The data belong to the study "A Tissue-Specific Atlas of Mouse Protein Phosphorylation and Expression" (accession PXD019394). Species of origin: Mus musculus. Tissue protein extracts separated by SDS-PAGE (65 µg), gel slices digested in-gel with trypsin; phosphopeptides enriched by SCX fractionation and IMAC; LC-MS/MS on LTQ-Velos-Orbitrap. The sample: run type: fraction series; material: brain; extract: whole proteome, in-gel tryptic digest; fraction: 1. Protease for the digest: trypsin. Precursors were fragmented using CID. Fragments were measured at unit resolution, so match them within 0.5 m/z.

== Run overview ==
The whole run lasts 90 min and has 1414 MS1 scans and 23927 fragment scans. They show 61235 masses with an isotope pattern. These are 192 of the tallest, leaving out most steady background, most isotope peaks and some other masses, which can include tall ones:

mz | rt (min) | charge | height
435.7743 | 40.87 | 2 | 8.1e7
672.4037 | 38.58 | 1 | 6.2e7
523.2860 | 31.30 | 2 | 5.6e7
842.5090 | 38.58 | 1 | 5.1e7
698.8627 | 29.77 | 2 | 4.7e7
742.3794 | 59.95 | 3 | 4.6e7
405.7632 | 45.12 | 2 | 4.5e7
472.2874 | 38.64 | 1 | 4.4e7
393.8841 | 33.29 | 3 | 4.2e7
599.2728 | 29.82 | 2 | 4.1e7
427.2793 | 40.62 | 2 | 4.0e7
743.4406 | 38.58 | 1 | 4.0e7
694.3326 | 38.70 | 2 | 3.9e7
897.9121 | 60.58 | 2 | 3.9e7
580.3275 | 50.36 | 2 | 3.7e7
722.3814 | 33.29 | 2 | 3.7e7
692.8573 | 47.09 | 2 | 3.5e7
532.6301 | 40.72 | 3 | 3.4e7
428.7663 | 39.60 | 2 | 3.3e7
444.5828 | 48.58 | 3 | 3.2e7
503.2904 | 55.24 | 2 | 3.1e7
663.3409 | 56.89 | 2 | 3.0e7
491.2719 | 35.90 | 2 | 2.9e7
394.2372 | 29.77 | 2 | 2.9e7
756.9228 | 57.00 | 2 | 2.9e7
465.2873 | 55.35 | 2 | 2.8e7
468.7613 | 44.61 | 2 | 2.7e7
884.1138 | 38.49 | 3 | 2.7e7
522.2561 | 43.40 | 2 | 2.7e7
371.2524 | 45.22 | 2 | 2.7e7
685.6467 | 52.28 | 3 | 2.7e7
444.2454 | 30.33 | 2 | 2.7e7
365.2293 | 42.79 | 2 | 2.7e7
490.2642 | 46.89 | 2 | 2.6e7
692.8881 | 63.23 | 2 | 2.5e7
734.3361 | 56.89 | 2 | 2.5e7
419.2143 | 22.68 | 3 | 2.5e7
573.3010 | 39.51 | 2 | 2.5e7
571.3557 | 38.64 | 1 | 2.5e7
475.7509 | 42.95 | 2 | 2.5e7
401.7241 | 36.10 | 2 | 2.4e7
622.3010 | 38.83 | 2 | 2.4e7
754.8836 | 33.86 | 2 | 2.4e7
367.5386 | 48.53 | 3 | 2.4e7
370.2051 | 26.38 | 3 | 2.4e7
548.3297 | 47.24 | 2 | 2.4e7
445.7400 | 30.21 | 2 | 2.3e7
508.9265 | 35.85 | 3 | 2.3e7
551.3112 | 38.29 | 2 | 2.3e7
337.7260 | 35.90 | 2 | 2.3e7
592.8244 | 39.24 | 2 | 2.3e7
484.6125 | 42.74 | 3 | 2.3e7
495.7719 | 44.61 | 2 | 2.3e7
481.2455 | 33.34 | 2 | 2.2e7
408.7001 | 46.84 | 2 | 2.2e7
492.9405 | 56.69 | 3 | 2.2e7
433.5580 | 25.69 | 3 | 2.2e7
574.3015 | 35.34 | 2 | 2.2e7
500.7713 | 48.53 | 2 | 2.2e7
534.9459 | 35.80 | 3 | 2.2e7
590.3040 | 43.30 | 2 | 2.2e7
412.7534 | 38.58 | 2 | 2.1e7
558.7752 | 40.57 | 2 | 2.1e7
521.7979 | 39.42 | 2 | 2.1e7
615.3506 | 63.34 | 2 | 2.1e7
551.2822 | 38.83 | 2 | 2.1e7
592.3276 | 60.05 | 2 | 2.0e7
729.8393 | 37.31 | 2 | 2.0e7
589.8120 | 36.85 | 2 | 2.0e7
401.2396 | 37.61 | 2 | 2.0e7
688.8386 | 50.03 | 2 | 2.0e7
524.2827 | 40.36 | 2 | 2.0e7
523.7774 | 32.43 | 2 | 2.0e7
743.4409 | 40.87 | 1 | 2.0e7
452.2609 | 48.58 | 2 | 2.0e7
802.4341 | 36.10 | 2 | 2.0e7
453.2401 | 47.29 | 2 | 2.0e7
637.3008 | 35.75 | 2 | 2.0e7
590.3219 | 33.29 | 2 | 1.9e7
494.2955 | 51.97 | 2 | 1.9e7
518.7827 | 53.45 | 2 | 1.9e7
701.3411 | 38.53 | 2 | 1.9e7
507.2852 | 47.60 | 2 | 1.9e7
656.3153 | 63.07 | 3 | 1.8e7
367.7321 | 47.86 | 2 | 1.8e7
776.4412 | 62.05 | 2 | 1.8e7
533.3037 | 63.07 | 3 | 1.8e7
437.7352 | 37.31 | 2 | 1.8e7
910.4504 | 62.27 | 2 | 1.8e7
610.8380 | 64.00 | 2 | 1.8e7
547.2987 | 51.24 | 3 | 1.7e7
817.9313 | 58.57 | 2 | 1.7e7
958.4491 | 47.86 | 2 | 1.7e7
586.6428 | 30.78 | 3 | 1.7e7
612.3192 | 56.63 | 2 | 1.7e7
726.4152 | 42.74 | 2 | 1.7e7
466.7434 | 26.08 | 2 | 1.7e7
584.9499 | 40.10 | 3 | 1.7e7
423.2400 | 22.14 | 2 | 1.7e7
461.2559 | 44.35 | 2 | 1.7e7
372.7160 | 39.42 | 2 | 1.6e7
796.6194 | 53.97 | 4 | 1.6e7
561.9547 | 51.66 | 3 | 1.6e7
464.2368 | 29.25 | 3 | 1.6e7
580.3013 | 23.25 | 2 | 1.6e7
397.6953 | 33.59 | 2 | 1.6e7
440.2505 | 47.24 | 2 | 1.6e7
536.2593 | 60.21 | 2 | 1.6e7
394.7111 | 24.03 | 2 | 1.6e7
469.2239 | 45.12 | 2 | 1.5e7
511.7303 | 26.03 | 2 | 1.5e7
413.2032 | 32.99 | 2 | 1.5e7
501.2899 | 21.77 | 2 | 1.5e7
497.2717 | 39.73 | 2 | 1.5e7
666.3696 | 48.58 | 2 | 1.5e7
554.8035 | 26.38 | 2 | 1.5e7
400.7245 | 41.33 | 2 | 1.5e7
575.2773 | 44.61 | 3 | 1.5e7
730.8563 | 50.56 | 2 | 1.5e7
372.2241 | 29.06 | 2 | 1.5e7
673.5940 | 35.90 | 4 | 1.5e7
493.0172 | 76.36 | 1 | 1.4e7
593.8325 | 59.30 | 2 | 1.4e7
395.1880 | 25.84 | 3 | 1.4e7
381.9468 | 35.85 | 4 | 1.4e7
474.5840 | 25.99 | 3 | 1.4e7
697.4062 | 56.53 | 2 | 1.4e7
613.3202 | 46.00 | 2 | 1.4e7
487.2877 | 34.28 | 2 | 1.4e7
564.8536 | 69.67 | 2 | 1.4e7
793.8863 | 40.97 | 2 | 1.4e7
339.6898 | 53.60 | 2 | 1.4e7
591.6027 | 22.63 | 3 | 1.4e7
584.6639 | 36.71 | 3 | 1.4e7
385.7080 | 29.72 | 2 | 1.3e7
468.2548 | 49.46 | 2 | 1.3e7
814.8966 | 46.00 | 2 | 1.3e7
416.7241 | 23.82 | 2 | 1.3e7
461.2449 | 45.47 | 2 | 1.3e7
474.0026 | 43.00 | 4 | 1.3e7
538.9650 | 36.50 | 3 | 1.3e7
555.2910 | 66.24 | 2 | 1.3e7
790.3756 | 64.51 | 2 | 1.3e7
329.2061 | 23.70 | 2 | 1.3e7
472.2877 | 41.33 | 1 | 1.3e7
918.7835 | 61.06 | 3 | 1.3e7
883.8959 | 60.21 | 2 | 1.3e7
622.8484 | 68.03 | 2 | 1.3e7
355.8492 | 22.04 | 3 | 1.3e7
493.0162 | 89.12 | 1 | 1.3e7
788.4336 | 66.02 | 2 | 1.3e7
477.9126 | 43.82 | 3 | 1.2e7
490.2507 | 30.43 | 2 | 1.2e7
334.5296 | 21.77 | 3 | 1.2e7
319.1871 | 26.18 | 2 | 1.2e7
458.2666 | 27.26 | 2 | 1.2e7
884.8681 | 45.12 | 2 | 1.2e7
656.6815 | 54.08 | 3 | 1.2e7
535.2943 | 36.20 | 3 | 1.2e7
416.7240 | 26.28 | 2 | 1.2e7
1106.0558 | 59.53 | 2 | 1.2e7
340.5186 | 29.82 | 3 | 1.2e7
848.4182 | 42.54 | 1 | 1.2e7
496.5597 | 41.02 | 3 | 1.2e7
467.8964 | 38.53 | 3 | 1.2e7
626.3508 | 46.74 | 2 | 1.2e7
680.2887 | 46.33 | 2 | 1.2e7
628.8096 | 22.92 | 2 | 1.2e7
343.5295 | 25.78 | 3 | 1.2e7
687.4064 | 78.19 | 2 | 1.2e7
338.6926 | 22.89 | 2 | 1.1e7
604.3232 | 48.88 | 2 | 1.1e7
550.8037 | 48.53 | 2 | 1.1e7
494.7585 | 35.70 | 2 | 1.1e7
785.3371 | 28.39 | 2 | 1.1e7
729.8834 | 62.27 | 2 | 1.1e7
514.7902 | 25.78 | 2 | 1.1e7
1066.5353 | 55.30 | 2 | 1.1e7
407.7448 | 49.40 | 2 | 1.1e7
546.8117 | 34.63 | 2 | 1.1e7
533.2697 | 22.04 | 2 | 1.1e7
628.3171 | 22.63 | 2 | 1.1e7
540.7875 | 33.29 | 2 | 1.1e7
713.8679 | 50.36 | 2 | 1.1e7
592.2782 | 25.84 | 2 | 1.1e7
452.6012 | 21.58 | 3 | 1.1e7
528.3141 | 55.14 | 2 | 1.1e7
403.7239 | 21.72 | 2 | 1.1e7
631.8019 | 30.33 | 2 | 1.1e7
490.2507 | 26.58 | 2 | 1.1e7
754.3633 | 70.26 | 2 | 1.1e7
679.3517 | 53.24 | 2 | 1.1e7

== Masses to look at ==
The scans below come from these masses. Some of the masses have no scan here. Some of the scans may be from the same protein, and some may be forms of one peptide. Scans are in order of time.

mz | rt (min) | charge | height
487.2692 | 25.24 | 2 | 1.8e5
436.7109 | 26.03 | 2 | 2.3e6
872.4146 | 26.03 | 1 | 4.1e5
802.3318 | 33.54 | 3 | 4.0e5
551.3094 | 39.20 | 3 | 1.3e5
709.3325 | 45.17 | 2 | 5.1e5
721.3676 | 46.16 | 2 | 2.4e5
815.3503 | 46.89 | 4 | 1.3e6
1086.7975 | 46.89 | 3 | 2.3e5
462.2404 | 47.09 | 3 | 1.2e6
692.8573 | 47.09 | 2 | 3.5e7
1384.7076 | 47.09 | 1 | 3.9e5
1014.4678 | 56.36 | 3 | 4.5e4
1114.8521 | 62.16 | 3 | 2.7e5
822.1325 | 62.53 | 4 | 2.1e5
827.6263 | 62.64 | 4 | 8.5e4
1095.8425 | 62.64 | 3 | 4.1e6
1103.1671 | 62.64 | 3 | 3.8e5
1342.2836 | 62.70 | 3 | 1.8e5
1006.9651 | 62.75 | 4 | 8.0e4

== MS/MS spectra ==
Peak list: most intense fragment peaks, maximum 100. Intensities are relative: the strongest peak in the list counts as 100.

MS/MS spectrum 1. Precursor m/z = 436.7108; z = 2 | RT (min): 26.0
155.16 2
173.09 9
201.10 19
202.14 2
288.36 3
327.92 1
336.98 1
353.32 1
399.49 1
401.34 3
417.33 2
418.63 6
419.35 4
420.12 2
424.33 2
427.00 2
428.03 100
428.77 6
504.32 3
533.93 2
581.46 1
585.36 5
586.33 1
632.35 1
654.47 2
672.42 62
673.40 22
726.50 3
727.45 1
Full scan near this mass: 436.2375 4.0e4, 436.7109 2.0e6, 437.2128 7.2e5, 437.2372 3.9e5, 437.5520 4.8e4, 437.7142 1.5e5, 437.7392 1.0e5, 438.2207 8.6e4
Call: AESFYQK
Match confidence: fairly high, 95%
Source protein: Microtubule-associated protein 1A (Map1a, Q9QYR6)
Peak assignments: a2 = 173.09, b2 = 201.10, b3 = 288.36, y6^2 = 401.34, prec-H2O^2 = 428.03, y4 = 585.36, y4 M+1 = 586.33, y5-H2O = 654.47, y5 = 672.42, y5 M+1 = 673.40, b6 = 726.50, b6 M+1 = 727.45

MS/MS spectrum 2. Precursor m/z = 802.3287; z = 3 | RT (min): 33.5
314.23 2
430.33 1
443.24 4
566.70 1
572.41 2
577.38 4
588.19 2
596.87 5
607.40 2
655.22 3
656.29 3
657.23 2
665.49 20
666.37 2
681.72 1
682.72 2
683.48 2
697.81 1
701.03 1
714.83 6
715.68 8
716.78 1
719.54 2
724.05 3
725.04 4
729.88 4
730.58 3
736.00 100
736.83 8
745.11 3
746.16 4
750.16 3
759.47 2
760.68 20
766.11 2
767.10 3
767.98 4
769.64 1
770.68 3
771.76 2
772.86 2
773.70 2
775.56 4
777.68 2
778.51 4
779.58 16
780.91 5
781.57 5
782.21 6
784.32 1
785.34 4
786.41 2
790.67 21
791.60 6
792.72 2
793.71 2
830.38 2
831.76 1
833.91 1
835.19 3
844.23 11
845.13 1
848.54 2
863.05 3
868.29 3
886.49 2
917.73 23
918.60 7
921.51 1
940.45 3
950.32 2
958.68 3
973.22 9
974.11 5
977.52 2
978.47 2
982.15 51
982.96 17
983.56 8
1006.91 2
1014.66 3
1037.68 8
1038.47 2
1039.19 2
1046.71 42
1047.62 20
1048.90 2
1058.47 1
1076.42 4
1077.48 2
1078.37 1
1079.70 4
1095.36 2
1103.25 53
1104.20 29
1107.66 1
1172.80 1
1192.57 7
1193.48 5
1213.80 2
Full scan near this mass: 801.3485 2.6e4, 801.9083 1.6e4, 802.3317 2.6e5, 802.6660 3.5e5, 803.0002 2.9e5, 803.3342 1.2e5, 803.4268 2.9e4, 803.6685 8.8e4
Call: AELEEM[+15.9949]EEVHPSDEEEEETK
Match confidence: high, 99%
Source protein: Microtubule-associated protein 1A (Map1a, Q9QYR6)
Peak assignments: b4 = 443.24, y10^2 = 596.87, y11^2 = 665.49, y12^2 = 714.83, y18^3 = 736.00, y13^2 = 779.58, y14^2 = 844.23, y15^2 = 917.73, y16-H2O^2 or y16-NH3^2 = 973.22, b8 = 977.52, y16^2 = 982.15, y17-H2O^2 = 1037.68, y17^2 = 1046.71, b9 = 1076.42, y9 = 1095.36, y18^2 = 1103.25, y10 = 1192.57, y10 M+1 = 1193.48

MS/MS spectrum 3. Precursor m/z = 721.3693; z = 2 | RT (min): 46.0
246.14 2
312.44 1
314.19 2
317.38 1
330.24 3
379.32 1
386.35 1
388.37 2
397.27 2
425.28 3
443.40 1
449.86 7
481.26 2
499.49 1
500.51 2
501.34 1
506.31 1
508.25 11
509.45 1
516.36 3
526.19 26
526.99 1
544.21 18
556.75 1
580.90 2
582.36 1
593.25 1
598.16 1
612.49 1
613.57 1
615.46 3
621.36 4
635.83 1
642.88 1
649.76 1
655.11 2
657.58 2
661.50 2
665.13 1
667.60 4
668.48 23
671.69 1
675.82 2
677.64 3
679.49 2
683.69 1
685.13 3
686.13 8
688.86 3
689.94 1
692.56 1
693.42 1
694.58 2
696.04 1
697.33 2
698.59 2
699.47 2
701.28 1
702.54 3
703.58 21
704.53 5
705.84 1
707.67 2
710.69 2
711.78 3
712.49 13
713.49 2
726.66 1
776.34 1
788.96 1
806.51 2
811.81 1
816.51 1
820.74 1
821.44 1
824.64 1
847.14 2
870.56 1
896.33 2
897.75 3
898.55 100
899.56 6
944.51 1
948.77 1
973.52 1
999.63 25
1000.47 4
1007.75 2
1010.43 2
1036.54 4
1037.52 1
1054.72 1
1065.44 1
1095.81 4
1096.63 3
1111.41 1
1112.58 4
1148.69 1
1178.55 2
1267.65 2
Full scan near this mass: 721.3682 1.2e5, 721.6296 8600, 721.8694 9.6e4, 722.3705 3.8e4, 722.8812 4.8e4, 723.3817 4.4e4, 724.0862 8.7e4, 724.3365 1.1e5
Call: EAELTPE[+57.0215]NIAAAR
Match confidence: medium, 70%
Source protein: Microtubule-associated protein 1A (Map1a, Q9QYR6), if the peptide is right
Peak assignments: b3 = 330.24, y4 = 388.37, b4-H2O = 425.28, y8^2 = 449.86, a5 = 516.36, b5-H2O = 526.19, b5 = 544.21, y6 = 615.46, y11^2 = 621.36, prec-H2O^2 = 712.49, y8 = 898.55, y8 M+1 = 899.56, y9 = 999.63, y9 M+1 = 1000.47, b9-H2O = 1036.54, y10 = 1112.58, b12 = 1267.65

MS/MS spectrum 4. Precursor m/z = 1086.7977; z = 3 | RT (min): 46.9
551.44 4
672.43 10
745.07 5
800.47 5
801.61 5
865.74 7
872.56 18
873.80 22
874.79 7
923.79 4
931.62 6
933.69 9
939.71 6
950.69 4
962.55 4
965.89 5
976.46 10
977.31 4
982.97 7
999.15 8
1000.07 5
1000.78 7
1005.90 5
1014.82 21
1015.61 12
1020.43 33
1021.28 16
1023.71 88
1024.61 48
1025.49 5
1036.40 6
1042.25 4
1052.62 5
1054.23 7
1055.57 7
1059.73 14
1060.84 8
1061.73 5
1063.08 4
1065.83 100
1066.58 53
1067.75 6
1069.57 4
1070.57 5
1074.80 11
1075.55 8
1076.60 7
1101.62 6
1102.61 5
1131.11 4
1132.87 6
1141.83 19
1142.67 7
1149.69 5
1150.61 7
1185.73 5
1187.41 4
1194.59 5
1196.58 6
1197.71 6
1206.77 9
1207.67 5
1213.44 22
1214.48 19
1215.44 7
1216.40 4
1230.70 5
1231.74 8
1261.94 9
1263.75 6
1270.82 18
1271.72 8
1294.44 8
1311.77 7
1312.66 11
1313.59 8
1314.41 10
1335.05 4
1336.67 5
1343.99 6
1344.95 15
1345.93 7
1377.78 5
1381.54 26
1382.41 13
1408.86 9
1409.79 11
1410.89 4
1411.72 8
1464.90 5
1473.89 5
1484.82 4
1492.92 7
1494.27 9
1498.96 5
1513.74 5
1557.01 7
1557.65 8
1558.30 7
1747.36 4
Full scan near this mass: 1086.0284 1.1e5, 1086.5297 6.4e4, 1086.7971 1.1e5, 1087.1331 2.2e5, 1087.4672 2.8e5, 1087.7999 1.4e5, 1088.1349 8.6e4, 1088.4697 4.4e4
Against scan 2, this peptide measures about 853.41 Da heavier. Moved by the same mass, divided by the ion's charge: scan 2's y10^2 to 1023.71 (y17^2 here), y12^2 to 1141.83 (y19^2 here), y14^2 to 1270.82 (y21^2 here), y16^2 to 1408.86 (y23^2 here), y18^3 to 1020.43 (y25^3 here).
Call: AELEEM[+15.9949]EEVHPSDEEEEETKAESFYQK
Match confidence: high, 99%
Source protein: Microtubule-associated protein 1A (Map1a, Q9QYR6)
Peak assignments: y5 = 672.43, y7 = 872.56, y14^2 = 873.80, y15^2 = 931.62, b16^2 = 950.69, y25^3 = 1020.43, y17^2 = 1023.71, y9 = 1101.62, y9 M+1 = 1102.61, y19^2 = 1141.83, b10 = 1213.44, b10 M+1 = 1214.48, y10 = 1230.70, y21^2 = 1270.82, b22^2 = 1294.44, y23^2 = 1408.86, b25^2 = 1492.92

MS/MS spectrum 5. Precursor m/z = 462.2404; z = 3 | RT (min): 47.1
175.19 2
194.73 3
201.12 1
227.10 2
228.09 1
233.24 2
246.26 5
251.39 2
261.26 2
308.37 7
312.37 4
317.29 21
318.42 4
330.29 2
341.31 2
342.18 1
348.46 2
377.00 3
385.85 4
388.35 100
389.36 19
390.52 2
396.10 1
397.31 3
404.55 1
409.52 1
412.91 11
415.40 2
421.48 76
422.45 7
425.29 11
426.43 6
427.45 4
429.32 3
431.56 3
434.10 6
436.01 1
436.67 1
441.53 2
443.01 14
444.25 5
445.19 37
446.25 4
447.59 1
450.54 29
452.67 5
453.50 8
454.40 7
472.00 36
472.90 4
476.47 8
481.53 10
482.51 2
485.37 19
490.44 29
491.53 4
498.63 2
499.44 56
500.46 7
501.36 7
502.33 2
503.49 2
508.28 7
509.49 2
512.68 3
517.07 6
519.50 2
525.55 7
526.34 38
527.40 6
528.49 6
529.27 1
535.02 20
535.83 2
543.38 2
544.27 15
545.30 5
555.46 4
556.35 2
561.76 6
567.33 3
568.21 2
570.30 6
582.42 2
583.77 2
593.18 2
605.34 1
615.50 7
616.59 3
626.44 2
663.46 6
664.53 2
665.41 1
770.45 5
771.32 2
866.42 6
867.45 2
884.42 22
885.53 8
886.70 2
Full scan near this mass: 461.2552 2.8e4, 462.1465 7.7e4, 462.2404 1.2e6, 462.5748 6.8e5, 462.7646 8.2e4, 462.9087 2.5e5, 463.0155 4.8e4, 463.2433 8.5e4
Call: EAELTPENIAAAR
Match confidence: high, 99%
Source protein: Microtubule-associated protein 1A (Map1a, Q9QYR6)
Peak assignments: y2 = 246.26, y3 = 317.29, y4 = 388.35, y4 M+1 = 389.36, y8^2 = 421.48, b4-H2O = 425.29, b8^2 = 443.01, y9^2 = 472.00, b9-H2O^2 = 490.44, b9^2 = 499.44, y5 = 501.36, y5 M+1 = 502.33, b10^2 = 535.02, b5 = 544.27, b5 M+1 = 545.30, b7 = 770.45, b7 M+1 = 771.32, b8-H2O = 866.42, b8-H2O M+1 = 867.45, b8 = 884.42, b8 M+1 = 885.53

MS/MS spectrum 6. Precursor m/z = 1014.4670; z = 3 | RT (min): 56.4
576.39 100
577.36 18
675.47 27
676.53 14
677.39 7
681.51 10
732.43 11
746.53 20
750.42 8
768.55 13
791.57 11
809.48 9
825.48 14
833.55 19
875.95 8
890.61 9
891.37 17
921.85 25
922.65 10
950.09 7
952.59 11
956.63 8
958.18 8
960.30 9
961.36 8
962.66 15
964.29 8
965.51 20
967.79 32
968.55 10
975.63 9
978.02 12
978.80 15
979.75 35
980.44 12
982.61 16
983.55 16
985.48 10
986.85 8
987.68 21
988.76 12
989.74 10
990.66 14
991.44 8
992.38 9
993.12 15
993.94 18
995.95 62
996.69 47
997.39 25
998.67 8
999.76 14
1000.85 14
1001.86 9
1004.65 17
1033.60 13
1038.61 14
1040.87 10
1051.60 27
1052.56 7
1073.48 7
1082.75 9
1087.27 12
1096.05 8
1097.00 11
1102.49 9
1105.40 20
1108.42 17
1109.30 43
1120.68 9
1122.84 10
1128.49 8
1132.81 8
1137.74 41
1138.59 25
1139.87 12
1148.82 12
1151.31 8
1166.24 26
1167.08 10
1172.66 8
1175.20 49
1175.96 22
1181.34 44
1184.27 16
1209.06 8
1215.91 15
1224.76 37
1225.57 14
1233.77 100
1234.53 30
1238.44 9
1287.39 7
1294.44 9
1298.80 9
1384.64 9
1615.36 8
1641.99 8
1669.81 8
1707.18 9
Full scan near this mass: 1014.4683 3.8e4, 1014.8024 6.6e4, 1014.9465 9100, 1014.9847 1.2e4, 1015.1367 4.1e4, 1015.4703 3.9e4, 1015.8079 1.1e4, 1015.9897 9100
Call: TSTYDLSGPEGPGPFEASQSAESAVPASSSK
Match confidence: high, 99%
Source protein: Microtubule-associated protein 1A (Map1a, Q9QYR6)
Peak assignments: y6 = 576.39, y6 M+1 = 577.36, y7 = 675.47, y7 M+1 = 676.53, y8 = 746.53, b7-H2O = 750.42, y16^2 or b7 = 768.55, b16-H2O^2 = 809.48, b8 = 825.48, y9 = 833.55, y18^2 = 890.61, y10 = 962.66, y20^2 = 967.79, y21^2 or b20-H2O^2 = 995.95, y11 = 1033.60, b10 = 1051.60, b10 M+1 = 1052.56, b22-H2O^2 = 1096.05, y23^2 = 1109.30, y12 = 1120.68, y24^2 = 1137.74, b23^2 = 1148.82, b24-H2O^2 = 1175.20, y25^2 = 1181.34, b24^2 = 1184.27, b25-H2O^2 = 1224.76, b25^2 = 1233.77

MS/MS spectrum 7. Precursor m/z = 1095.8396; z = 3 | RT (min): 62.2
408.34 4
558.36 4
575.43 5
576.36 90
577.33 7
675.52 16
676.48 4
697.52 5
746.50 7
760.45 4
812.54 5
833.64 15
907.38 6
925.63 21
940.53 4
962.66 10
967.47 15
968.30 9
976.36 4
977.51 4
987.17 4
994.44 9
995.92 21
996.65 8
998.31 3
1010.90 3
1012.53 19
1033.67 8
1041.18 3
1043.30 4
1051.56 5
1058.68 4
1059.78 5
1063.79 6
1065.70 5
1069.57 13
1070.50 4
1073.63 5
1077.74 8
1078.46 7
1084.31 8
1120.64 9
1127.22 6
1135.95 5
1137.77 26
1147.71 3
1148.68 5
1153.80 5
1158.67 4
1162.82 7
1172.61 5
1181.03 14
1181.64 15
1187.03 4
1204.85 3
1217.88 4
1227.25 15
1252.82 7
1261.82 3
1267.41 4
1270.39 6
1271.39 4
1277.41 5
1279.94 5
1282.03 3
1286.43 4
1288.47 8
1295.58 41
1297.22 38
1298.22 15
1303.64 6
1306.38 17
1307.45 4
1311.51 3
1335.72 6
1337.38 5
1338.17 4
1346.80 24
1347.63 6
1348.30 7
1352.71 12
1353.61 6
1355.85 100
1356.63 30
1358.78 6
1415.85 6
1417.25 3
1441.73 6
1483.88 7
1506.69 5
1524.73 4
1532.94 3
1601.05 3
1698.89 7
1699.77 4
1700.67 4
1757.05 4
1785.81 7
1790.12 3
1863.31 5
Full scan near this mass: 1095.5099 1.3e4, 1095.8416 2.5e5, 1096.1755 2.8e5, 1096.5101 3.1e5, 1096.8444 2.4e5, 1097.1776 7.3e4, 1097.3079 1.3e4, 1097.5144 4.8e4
Against scan 6, the neutral mass is about 244.12 Da heavier. Recurring here: scan 6's y6, y7, y8, y10, y11, y12, y24^2 and y25^2. Moved by the same mass, divided by the ion's charge: scan 6's b8 to 1069.57 (b10 here), b24^2 to 1306.38 (b26^2 here), b25^2 to 1355.85 (b27^2 here).
Call: FPTSTYDLSGPEGPGPFEASQSAESAVPASSSK
Match confidence: high, 99%
Source protein: Microtubule-associated protein 1A (Map1a, Q9QYR6)
Peak assignments: y4 = 408.34, y6-H2O = 558.36, y6 = 576.36, y6 M+1 = 577.33, y7 = 675.52, y7 M+1 = 676.48, b6 = 697.52, y8 = 746.50, b7 = 812.54, y9 or y17-NH3^2 = 833.64, b8 = 925.63, b18^2 = 940.53, y10 = 962.66, y21^2 = 995.92, b9 = 1012.53, y11 = 1033.67, b10 = 1069.57, b10 M+1 = 1070.50, y12 = 1120.64, b22^2 = 1127.22, y24^2 = 1137.77, b11-H2O = 1148.68, y25^2 = 1181.03, b24^2 = 1227.25, b12 or y27^2 = 1295.58, b26-H2O^2 = 1297.22, b26^2 = 1306.38, y14 = 1335.72, b27-H2O^2 = 1346.80, b13 = 1352.71, b13 M+1 = 1353.61, b27^2 = 1355.85, b15 = 1506.69

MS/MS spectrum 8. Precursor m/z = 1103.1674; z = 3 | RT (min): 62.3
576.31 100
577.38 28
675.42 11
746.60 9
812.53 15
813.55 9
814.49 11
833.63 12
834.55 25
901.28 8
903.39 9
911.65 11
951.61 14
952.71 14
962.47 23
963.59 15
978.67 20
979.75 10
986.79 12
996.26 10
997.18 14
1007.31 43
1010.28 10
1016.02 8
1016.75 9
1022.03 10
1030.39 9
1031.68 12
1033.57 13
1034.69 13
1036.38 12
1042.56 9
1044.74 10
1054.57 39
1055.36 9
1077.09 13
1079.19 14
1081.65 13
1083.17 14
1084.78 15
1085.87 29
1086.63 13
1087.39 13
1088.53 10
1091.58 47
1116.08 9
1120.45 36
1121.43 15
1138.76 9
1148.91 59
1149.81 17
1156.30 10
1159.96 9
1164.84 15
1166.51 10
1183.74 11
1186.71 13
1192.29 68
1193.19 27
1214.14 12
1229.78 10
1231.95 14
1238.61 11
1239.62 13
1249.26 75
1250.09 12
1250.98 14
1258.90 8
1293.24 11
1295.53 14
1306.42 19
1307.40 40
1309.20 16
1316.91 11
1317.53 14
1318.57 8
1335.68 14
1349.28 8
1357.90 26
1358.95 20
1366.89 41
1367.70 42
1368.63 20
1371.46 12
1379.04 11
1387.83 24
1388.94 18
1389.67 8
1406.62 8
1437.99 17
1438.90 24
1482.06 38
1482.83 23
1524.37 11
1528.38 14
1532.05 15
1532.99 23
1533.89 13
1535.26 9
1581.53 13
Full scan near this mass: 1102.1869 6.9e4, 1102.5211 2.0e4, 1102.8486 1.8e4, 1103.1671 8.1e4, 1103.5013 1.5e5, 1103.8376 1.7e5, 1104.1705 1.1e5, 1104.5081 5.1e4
Against scan 7, this peptide measures about 21.98 Da heavier. Shared peaks include scan 7's y6, y7, y10, y11, y12 and y14. Shifted by that mass, divided by the ion's charge: that scan's b18^2 to 951.61, b27^2 to 1366.89, y21^2 to 1007.31, y24^2 to 1148.91, y25^2 to 1192.29.
Call: FPTSTYDLSGPEGPGPFEASQSAESAVPASSSK + a sodium ion in place of a proton (+21.982 Da) (site open)
Match confidence: fairly high, 90%
Source protein: Microtubule-associated protein 1A (Map1a, Q9QYR6)
Peak assignments: y6 = 576.31, y6 M+1 = 577.38, y7 = 675.42, y9 = 833.63, b18^2 = 951.61, y10 = 962.47, y10 M+1 = 963.59, y20^2 = 978.67, y21^2 = 1007.31, y11 = 1033.57, y12 = 1120.45, y12 M+1 = 1121.43, y24^2 = 1148.91, b11 = 1166.51, y25^2 = 1192.29, b12 = 1295.53, y27^2 = 1306.42, y14 = 1335.68, b27^2 = 1366.89, y28^2 = 1387.83, y15 = 1406.62, y30^2 = 1482.06, b32^2 = 1581.53

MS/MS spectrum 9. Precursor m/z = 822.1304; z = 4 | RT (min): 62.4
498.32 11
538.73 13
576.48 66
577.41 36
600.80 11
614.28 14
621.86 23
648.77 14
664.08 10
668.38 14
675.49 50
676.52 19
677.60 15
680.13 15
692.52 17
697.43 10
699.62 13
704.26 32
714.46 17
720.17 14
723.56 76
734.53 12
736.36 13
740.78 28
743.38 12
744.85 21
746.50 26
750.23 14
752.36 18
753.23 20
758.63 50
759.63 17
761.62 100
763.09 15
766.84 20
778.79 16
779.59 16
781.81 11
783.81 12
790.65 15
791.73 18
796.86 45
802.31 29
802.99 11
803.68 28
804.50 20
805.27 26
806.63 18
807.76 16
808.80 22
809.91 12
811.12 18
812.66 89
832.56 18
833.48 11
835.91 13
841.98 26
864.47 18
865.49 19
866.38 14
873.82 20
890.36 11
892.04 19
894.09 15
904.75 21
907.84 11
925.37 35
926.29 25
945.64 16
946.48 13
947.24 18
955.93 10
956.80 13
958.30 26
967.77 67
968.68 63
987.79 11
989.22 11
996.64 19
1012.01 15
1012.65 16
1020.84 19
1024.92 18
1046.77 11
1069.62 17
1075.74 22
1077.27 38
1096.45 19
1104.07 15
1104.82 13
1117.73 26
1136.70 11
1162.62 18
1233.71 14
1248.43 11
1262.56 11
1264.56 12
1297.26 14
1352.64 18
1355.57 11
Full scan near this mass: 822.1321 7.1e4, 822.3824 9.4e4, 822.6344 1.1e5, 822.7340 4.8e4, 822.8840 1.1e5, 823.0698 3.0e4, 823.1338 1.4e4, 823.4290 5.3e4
The same neutral mass as scan 7, at another charge and at about the same time. Recurring here: scan 7's b7, b8, b9, b10, b13, y6, y7 and y8.
Call: FPTSTYDLSGPEGPGPFEASQSAESAVPASSSK
Match confidence: fairly high, 90%
Source protein: Microtubule-associated protein 1A (Map1a, Q9QYR6)
Peak assignments: y6 = 576.48, y7 = 675.49, y7 M+1 = 676.52, b6 = 697.43, y15^2 = 704.26, y8 = 746.50, b7 = 812.66, y17^2 = 841.98, b8 = 925.37, b8 M+1 = 926.29, y20^2 = 967.77, b9 = 1012.65, b10 = 1069.62, b23^2 = 1162.62, b13 = 1352.64

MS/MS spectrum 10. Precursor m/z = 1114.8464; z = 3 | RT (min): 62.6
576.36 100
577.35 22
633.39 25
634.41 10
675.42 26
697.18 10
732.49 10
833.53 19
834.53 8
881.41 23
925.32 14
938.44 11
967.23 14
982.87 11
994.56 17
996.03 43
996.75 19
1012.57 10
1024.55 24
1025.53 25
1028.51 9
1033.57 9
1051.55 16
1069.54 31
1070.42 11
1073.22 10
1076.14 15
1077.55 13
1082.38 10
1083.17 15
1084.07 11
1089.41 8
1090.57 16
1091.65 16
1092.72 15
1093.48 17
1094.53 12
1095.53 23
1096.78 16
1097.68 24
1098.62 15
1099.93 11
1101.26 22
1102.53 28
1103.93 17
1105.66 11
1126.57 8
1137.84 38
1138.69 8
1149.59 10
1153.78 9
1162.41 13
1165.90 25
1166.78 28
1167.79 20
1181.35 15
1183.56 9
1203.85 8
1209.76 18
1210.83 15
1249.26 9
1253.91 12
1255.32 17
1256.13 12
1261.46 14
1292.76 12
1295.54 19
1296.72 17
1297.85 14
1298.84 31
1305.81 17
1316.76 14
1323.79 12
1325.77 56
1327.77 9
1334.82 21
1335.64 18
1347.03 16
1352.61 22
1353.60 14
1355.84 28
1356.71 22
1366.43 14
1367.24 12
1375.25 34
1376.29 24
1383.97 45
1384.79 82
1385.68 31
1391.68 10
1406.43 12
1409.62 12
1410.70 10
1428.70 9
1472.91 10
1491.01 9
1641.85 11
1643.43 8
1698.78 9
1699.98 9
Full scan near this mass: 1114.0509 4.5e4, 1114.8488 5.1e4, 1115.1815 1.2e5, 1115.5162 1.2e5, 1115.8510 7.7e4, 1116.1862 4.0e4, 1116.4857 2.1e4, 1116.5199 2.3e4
Call: FPTSTYDLSGPEGPGPFEASQSAE[+57.0215]SAVPASSSK
Match confidence: very low, 30%
Source protein: Microtubule-associated protein 1A (Map1a, Q9QYR6), if the peptide is right
Peak assignments: y6 = 576.36, y6 M+1 = 577.35, y7 = 675.42, y9 = 833.53, y9 M+1 = 834.53, y20^2 = 996.03, b9 = 1012.57, y21^2 = 1024.55, b10-H2O = 1051.55, b10 = 1069.54, b10 M+1 = 1070.42, y11 = 1090.57, y23^2 = 1137.84, y25^2 = 1209.76, b12 = 1295.54, b12 M+1 = 1296.72, b25^2 = 1298.84, y13 = 1305.81, y27^2 = 1323.79, b26-H2O^2 = 1325.77, b26^2 = 1334.82, b13 = 1352.61, b13 M+1 = 1353.60, b27-H2O^2 = 1375.25, b27^2 = 1383.97

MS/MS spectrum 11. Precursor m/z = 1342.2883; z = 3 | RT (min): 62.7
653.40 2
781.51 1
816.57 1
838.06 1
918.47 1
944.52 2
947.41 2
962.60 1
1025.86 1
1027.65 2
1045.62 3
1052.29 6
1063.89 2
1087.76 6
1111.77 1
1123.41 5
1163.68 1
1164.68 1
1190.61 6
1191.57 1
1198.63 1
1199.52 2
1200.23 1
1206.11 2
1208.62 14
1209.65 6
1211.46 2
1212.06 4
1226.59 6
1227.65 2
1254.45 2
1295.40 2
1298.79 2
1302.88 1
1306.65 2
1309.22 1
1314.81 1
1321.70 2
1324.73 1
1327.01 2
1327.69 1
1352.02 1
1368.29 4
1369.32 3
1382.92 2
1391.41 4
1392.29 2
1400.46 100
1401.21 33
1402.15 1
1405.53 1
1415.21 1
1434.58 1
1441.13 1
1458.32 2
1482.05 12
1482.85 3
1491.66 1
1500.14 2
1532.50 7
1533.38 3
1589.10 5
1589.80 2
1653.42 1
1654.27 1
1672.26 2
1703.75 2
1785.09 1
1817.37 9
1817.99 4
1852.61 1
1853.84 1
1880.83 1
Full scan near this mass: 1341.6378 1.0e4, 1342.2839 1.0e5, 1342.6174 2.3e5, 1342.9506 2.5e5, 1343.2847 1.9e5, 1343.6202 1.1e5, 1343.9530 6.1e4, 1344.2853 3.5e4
Call: TYGAPETELTYPPNM[+15.9949]VAAPLAEEEHVSSATSITEC[+57.0215]DK
Match confidence: fairly high, 90%
Source protein: Microtubule-associated protein 1A (Map1a, Q9QYR6)
Peak assignments: b9-H2O = 944.52, b10-H2O = 1045.62, y19^2 = 1052.29, y20^2 = 1087.76, y21^2 = 1123.41, b11-H2O = 1208.62, b11-H2O M+1 = 1209.65, b11 = 1226.59, b11 M+1 = 1227.65, y35^3 = 1254.45, y26^2 = 1400.46, y27^2 = 1482.05, y28^2 = 1532.50, y29^2 = 1589.10

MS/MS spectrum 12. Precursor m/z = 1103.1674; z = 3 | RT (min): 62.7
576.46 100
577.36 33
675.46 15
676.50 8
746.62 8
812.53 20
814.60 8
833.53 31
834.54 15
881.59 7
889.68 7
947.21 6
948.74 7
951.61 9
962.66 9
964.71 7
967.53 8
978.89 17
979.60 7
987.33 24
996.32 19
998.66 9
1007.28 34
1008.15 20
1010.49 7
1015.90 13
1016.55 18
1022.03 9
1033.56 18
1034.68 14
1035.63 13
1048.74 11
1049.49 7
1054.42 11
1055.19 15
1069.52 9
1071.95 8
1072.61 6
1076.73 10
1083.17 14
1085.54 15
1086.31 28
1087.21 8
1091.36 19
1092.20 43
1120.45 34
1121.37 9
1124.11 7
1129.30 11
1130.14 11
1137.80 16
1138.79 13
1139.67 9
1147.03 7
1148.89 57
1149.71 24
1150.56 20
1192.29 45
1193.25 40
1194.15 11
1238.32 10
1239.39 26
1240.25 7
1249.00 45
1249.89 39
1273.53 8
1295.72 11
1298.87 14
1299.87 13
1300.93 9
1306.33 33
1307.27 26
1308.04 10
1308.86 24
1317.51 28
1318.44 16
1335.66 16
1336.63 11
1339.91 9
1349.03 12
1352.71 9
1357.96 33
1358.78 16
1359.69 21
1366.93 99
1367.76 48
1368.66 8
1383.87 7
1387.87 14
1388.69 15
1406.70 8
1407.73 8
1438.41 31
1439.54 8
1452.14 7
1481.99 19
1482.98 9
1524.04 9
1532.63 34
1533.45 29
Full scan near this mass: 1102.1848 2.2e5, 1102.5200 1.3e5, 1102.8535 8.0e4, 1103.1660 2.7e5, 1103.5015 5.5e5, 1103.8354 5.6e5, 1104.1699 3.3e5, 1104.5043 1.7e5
Same precursor as scan 8 and at about the same time. Shared peaks include scan 8's y15, y20^2, y21^2, y24^2, y25^2, y27^2, y28^2 and y30^2.
Call: FPTSTYDLSGPEGPGPFEASQSAESAVPASSSK plus a sodium ion in place of a proton (+21.982 Da), site not determined
Match confidence: fairly high, 90%
Source protein: Microtubule-associated protein 1A (Map1a, Q9QYR6)
Peak assignments: y6 = 576.46, y6 M+1 = 577.36, y7 = 675.46, y7 M+1 = 676.50, y8 = 746.62, b7 = 812.53, y9 = 833.53, y9 M+1 = 834.54, b18^2 = 951.61, y10 = 962.66, y20^2 = 978.89, b19^2 = 987.33, y21^2 = 1007.28, y11-NH3 = 1016.55, y11 = 1033.56, y11 M+1 = 1034.68, b10 = 1069.52, y22^2 = 1071.95, y23^2 or y12 = 1120.45, y24^2 = 1148.89, y25^2 = 1192.29, b24^2 = 1238.32, y26^2 or y13 = 1249.00, b12 = 1295.72, y27^2 = 1306.33, y14 = 1335.66, y14 M+1 = 1336.63, b13 = 1352.71, b27-H2O^2 = 1357.96, b27^2 = 1366.93, y28^2 = 1387.87, y15 = 1406.70, y15 M+1 = 1407.73, y29^2 = 1438.41, y30^2 = 1481.99, y31^2 = 1532.63

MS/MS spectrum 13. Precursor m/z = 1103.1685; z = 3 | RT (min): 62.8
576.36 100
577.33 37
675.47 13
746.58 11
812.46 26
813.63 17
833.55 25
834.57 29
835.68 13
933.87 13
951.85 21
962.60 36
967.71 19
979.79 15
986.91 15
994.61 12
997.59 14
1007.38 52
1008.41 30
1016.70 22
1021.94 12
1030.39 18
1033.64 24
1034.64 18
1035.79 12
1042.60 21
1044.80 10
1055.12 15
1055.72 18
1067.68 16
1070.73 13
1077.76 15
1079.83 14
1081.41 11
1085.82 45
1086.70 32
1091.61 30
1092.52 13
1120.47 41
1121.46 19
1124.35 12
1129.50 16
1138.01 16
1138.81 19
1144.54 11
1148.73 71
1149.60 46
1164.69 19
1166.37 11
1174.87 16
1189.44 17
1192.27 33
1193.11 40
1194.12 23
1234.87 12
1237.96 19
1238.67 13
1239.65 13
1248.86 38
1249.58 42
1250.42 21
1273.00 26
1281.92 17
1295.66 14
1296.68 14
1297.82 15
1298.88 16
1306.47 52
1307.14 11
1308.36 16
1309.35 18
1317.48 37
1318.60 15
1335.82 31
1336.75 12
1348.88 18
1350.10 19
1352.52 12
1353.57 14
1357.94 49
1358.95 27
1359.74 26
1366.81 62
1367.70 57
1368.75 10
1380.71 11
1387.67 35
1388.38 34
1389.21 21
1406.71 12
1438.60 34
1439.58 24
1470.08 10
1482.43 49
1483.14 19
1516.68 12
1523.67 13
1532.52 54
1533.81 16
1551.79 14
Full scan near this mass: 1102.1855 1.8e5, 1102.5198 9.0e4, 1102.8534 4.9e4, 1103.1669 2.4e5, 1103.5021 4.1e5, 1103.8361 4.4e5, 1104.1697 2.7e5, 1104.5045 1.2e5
Call: no confident match

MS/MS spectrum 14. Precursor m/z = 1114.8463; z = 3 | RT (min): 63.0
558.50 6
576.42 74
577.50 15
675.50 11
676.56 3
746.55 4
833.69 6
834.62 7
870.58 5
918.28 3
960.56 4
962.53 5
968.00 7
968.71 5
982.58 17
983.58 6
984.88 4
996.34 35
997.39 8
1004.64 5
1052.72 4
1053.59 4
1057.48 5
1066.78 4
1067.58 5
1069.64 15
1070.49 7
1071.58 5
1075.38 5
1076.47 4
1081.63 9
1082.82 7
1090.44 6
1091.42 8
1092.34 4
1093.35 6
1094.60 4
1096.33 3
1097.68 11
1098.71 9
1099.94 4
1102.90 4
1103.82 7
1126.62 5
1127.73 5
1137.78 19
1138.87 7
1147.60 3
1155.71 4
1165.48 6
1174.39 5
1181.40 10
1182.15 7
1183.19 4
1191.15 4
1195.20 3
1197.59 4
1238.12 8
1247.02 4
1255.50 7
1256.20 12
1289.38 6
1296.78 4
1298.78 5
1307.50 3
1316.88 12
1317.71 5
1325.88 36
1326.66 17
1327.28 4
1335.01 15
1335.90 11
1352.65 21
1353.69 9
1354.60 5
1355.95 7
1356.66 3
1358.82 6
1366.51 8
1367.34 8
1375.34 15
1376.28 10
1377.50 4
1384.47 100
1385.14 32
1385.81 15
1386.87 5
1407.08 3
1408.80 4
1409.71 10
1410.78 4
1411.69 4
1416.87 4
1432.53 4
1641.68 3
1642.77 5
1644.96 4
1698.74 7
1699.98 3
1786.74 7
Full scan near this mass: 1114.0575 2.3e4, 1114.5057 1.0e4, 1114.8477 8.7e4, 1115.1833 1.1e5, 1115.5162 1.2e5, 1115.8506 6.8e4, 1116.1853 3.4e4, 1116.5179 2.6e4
Call: [+57.0215]-FPTSTYDLSGPEGPGPFEASQSAESAVPASSSK
Match confidence: very low, 30%
Next best: FPTSTYD[+57.0215]LSGPEGPGPFEASQSAESAVPASSSK (very low, 5%)
Source protein: Microtubule-associated protein 1A (Map1a, Q9QYR6), if the peptide is right
Peak assignments under the best match: y6 = 576.42, y6 M+1 = 577.50, y7 = 675.50, y7 M+1 = 676.56, y8 = 746.55, y10 = 962.53, b8 = 982.58, b8 M+1 = 983.58, y21^2 = 996.34, b19^2 = 1004.64, b9 = 1069.64, b9 M+1 = 1070.49, b10 = 1126.62, b10 M+1 = 1127.73, y24^2 = 1137.78, b22^2 = 1155.71, y25^2 = 1181.40, b23^2 = 1191.15, b26-H2O^2 = 1325.88, b26^2 = 1335.01, b12 = 1352.65, b12 M+1 = 1353.69, b27-H2O^2 = 1375.34, b27^2 = 1384.47, b13 = 1409.71, b13 M+1 = 1410.78

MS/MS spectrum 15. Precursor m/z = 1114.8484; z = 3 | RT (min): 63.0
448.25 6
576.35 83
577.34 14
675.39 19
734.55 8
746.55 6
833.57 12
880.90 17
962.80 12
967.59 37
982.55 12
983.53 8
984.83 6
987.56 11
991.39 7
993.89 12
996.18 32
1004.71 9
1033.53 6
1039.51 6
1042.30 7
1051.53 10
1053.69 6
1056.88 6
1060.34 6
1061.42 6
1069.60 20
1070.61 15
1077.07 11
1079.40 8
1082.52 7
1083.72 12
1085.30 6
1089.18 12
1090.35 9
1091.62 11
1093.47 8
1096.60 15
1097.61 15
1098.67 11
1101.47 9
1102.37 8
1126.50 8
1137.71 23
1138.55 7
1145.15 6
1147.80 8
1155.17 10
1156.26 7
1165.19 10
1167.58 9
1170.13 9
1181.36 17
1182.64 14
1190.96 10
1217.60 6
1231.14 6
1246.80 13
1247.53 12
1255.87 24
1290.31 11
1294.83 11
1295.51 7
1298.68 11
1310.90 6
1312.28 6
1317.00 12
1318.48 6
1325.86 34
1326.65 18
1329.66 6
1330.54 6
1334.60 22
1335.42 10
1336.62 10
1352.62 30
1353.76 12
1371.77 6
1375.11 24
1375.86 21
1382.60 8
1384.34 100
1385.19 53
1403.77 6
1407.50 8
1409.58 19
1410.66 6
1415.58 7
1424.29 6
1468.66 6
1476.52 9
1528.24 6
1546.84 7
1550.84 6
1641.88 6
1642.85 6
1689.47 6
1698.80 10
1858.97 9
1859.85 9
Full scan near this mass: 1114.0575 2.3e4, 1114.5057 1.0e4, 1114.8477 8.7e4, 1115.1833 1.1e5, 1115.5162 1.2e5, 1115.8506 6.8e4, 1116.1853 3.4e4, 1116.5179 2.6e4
Call: FPTSTYD[+57.0215]LSGPEGPGPFEASQSAESAVPASSSK
Match confidence: very low, 20%
Next best: [+57.0215]-FPTSTYDLSGPEGPGPFEASQSAESAVPASSSK (very low, 15%)
Source protein: Microtubule-associated protein 1A (Map1a, Q9QYR6), if the peptide is right
Peak assignments under the best match: y6 = 576.35, y6 M+1 = 577.34, y7 = 675.39, y8 = 746.55, y9 or y17-NH3^2 = 833.57, y20^2 = 967.59, b8 = 982.55, b8 M+1 = 983.53, y21^2 = 996.18, b19^2 = 1004.71, y11 = 1033.53, b9-H2O or y22-H2O^2 = 1051.53, b9 = 1069.60, b9 M+1 = 1070.61, b10 = 1126.50, y24^2 = 1137.71, y25^2 = 1181.36, b23^2 = 1190.96, b24-H2O^2 = 1246.80, b24^2 = 1255.87, b25-H2O^2 = 1290.31, b26-H2O^2 = 1325.86, b12-H2O or b26^2 = 1334.60, b12 = 1352.62, b12 M+1 = 1353.76, b27-H2O^2 = 1375.11, b27^2 = 1384.34, b13 = 1409.58, b13 M+1 = 1410.66

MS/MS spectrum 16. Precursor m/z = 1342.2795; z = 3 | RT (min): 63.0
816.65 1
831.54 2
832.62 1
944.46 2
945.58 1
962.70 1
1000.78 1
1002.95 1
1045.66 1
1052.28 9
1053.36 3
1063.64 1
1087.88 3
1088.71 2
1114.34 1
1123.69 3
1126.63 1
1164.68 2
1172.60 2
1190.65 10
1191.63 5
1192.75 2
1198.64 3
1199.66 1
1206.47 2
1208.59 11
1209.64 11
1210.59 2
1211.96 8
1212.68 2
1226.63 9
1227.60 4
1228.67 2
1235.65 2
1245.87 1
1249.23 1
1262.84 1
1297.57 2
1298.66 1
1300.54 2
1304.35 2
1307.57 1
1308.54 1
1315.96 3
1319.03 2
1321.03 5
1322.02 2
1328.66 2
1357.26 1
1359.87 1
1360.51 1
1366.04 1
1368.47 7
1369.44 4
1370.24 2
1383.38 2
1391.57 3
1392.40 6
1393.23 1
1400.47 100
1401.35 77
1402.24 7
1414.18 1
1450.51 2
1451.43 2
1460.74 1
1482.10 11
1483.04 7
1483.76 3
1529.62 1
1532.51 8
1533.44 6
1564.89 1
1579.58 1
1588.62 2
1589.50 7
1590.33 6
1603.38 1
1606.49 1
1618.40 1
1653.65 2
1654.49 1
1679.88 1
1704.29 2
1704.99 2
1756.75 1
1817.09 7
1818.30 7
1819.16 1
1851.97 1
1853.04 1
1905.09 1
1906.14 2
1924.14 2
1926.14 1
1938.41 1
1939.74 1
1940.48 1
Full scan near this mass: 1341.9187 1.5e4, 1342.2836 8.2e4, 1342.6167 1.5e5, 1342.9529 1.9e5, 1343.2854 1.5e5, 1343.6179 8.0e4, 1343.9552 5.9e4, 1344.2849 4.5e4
Same precursor as scan 11 and at about the same time. The peaks in common include scan 11's b11, y19^2, y20^2, y26^2, y27^2 and y28^2.
Call: TYGAPETELTYPPNM[+15.9949]VAAPLAEEEHVSSATSITEC[+57.0215]DK
Match confidence: fairly high, 90%
Source protein: Microtubule-associated protein 1A (Map1a, Q9QYR6)
Peak assignments: y19^2 = 1052.28, y20^2 = 1087.88, b11-H2O = 1208.59, b11 = 1226.63, b11 M+1 = 1227.60, y26^2 = 1400.47, y27^2 = 1482.10, y28^2 = 1532.51, y33^2 = 1817.09

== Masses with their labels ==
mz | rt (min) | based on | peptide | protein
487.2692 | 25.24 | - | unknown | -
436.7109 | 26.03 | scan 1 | AESFYQK | Map1a
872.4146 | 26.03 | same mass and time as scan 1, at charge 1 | AESFYQK | Map1a
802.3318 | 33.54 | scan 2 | AELEEM[+15.9949]EEVHPSDEEEEETK | Map1a
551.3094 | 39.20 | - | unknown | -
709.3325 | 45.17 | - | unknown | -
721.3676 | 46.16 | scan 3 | EAELTPE[+57.0215]NIAAAR (uncertain) | Map1a, if the peptide is right
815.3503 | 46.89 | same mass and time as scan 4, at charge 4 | AELEEM[+15.9949]EEVHPSDEEEEETKAESFYQK | Map1a
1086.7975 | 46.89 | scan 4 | AELEEM[+15.9949]EEVHPSDEEEEETKAESFYQK | Map1a
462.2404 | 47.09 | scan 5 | EAELTPENIAAAR | Map1a
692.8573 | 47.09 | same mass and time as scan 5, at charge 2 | EAELTPENIAAAR | Map1a
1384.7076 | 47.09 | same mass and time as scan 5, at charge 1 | EAELTPENIAAAR | Map1a
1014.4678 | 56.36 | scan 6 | TSTYDLSGPEGPGPFEASQSAESAVPASSSK | Map1a
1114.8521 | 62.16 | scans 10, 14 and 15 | [+57.0215]-FPTSTYDLSGPEGPGPFEASQSAESAVPASSSK (only a guess) | Map1a, if the peptide is right
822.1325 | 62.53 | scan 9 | FPTSTYDLSGPEGPGPFEASQSAESAVPASSSK | Map1a
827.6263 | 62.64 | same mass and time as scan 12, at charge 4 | FPTSTYDLSGPEGPGPFEASQSAESAVPASSSK with a sodium ion in place of a proton (+21.982 Da) (unlocalised) | Map1a
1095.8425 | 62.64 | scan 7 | FPTSTYDLSGPEGPGPFEASQSAESAVPASSSK | Map1a
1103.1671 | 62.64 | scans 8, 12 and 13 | FPTSTYDLSGPEGPGPFEASQSAESAVPASSSK with a sodium ion in place of a proton (+21.982 Da); the site is not settled | Map1a
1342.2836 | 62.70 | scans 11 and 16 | TYGAPETELTYPPNM[+15.9949]VAAPLAEEEHVSSATSITEC[+57.0215]DK | Map1a
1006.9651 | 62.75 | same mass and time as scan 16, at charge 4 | TYGAPETELTYPPNM[+15.9949]VAAPLAEEEHVSSATSITEC[+57.0215]DK | Map1a

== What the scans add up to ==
- Scans 1, 2, 4, 5, 6, 7, 8, 9, 11, 12 and 16: 7 peptides of Microtubule-associated protein 1A (Map1a, Q9QYR6). These scans cover residues 629-641, 656-682 and 767-836 of its 2776 residues. Scans 3, 10, 14 and 15 may belong here too.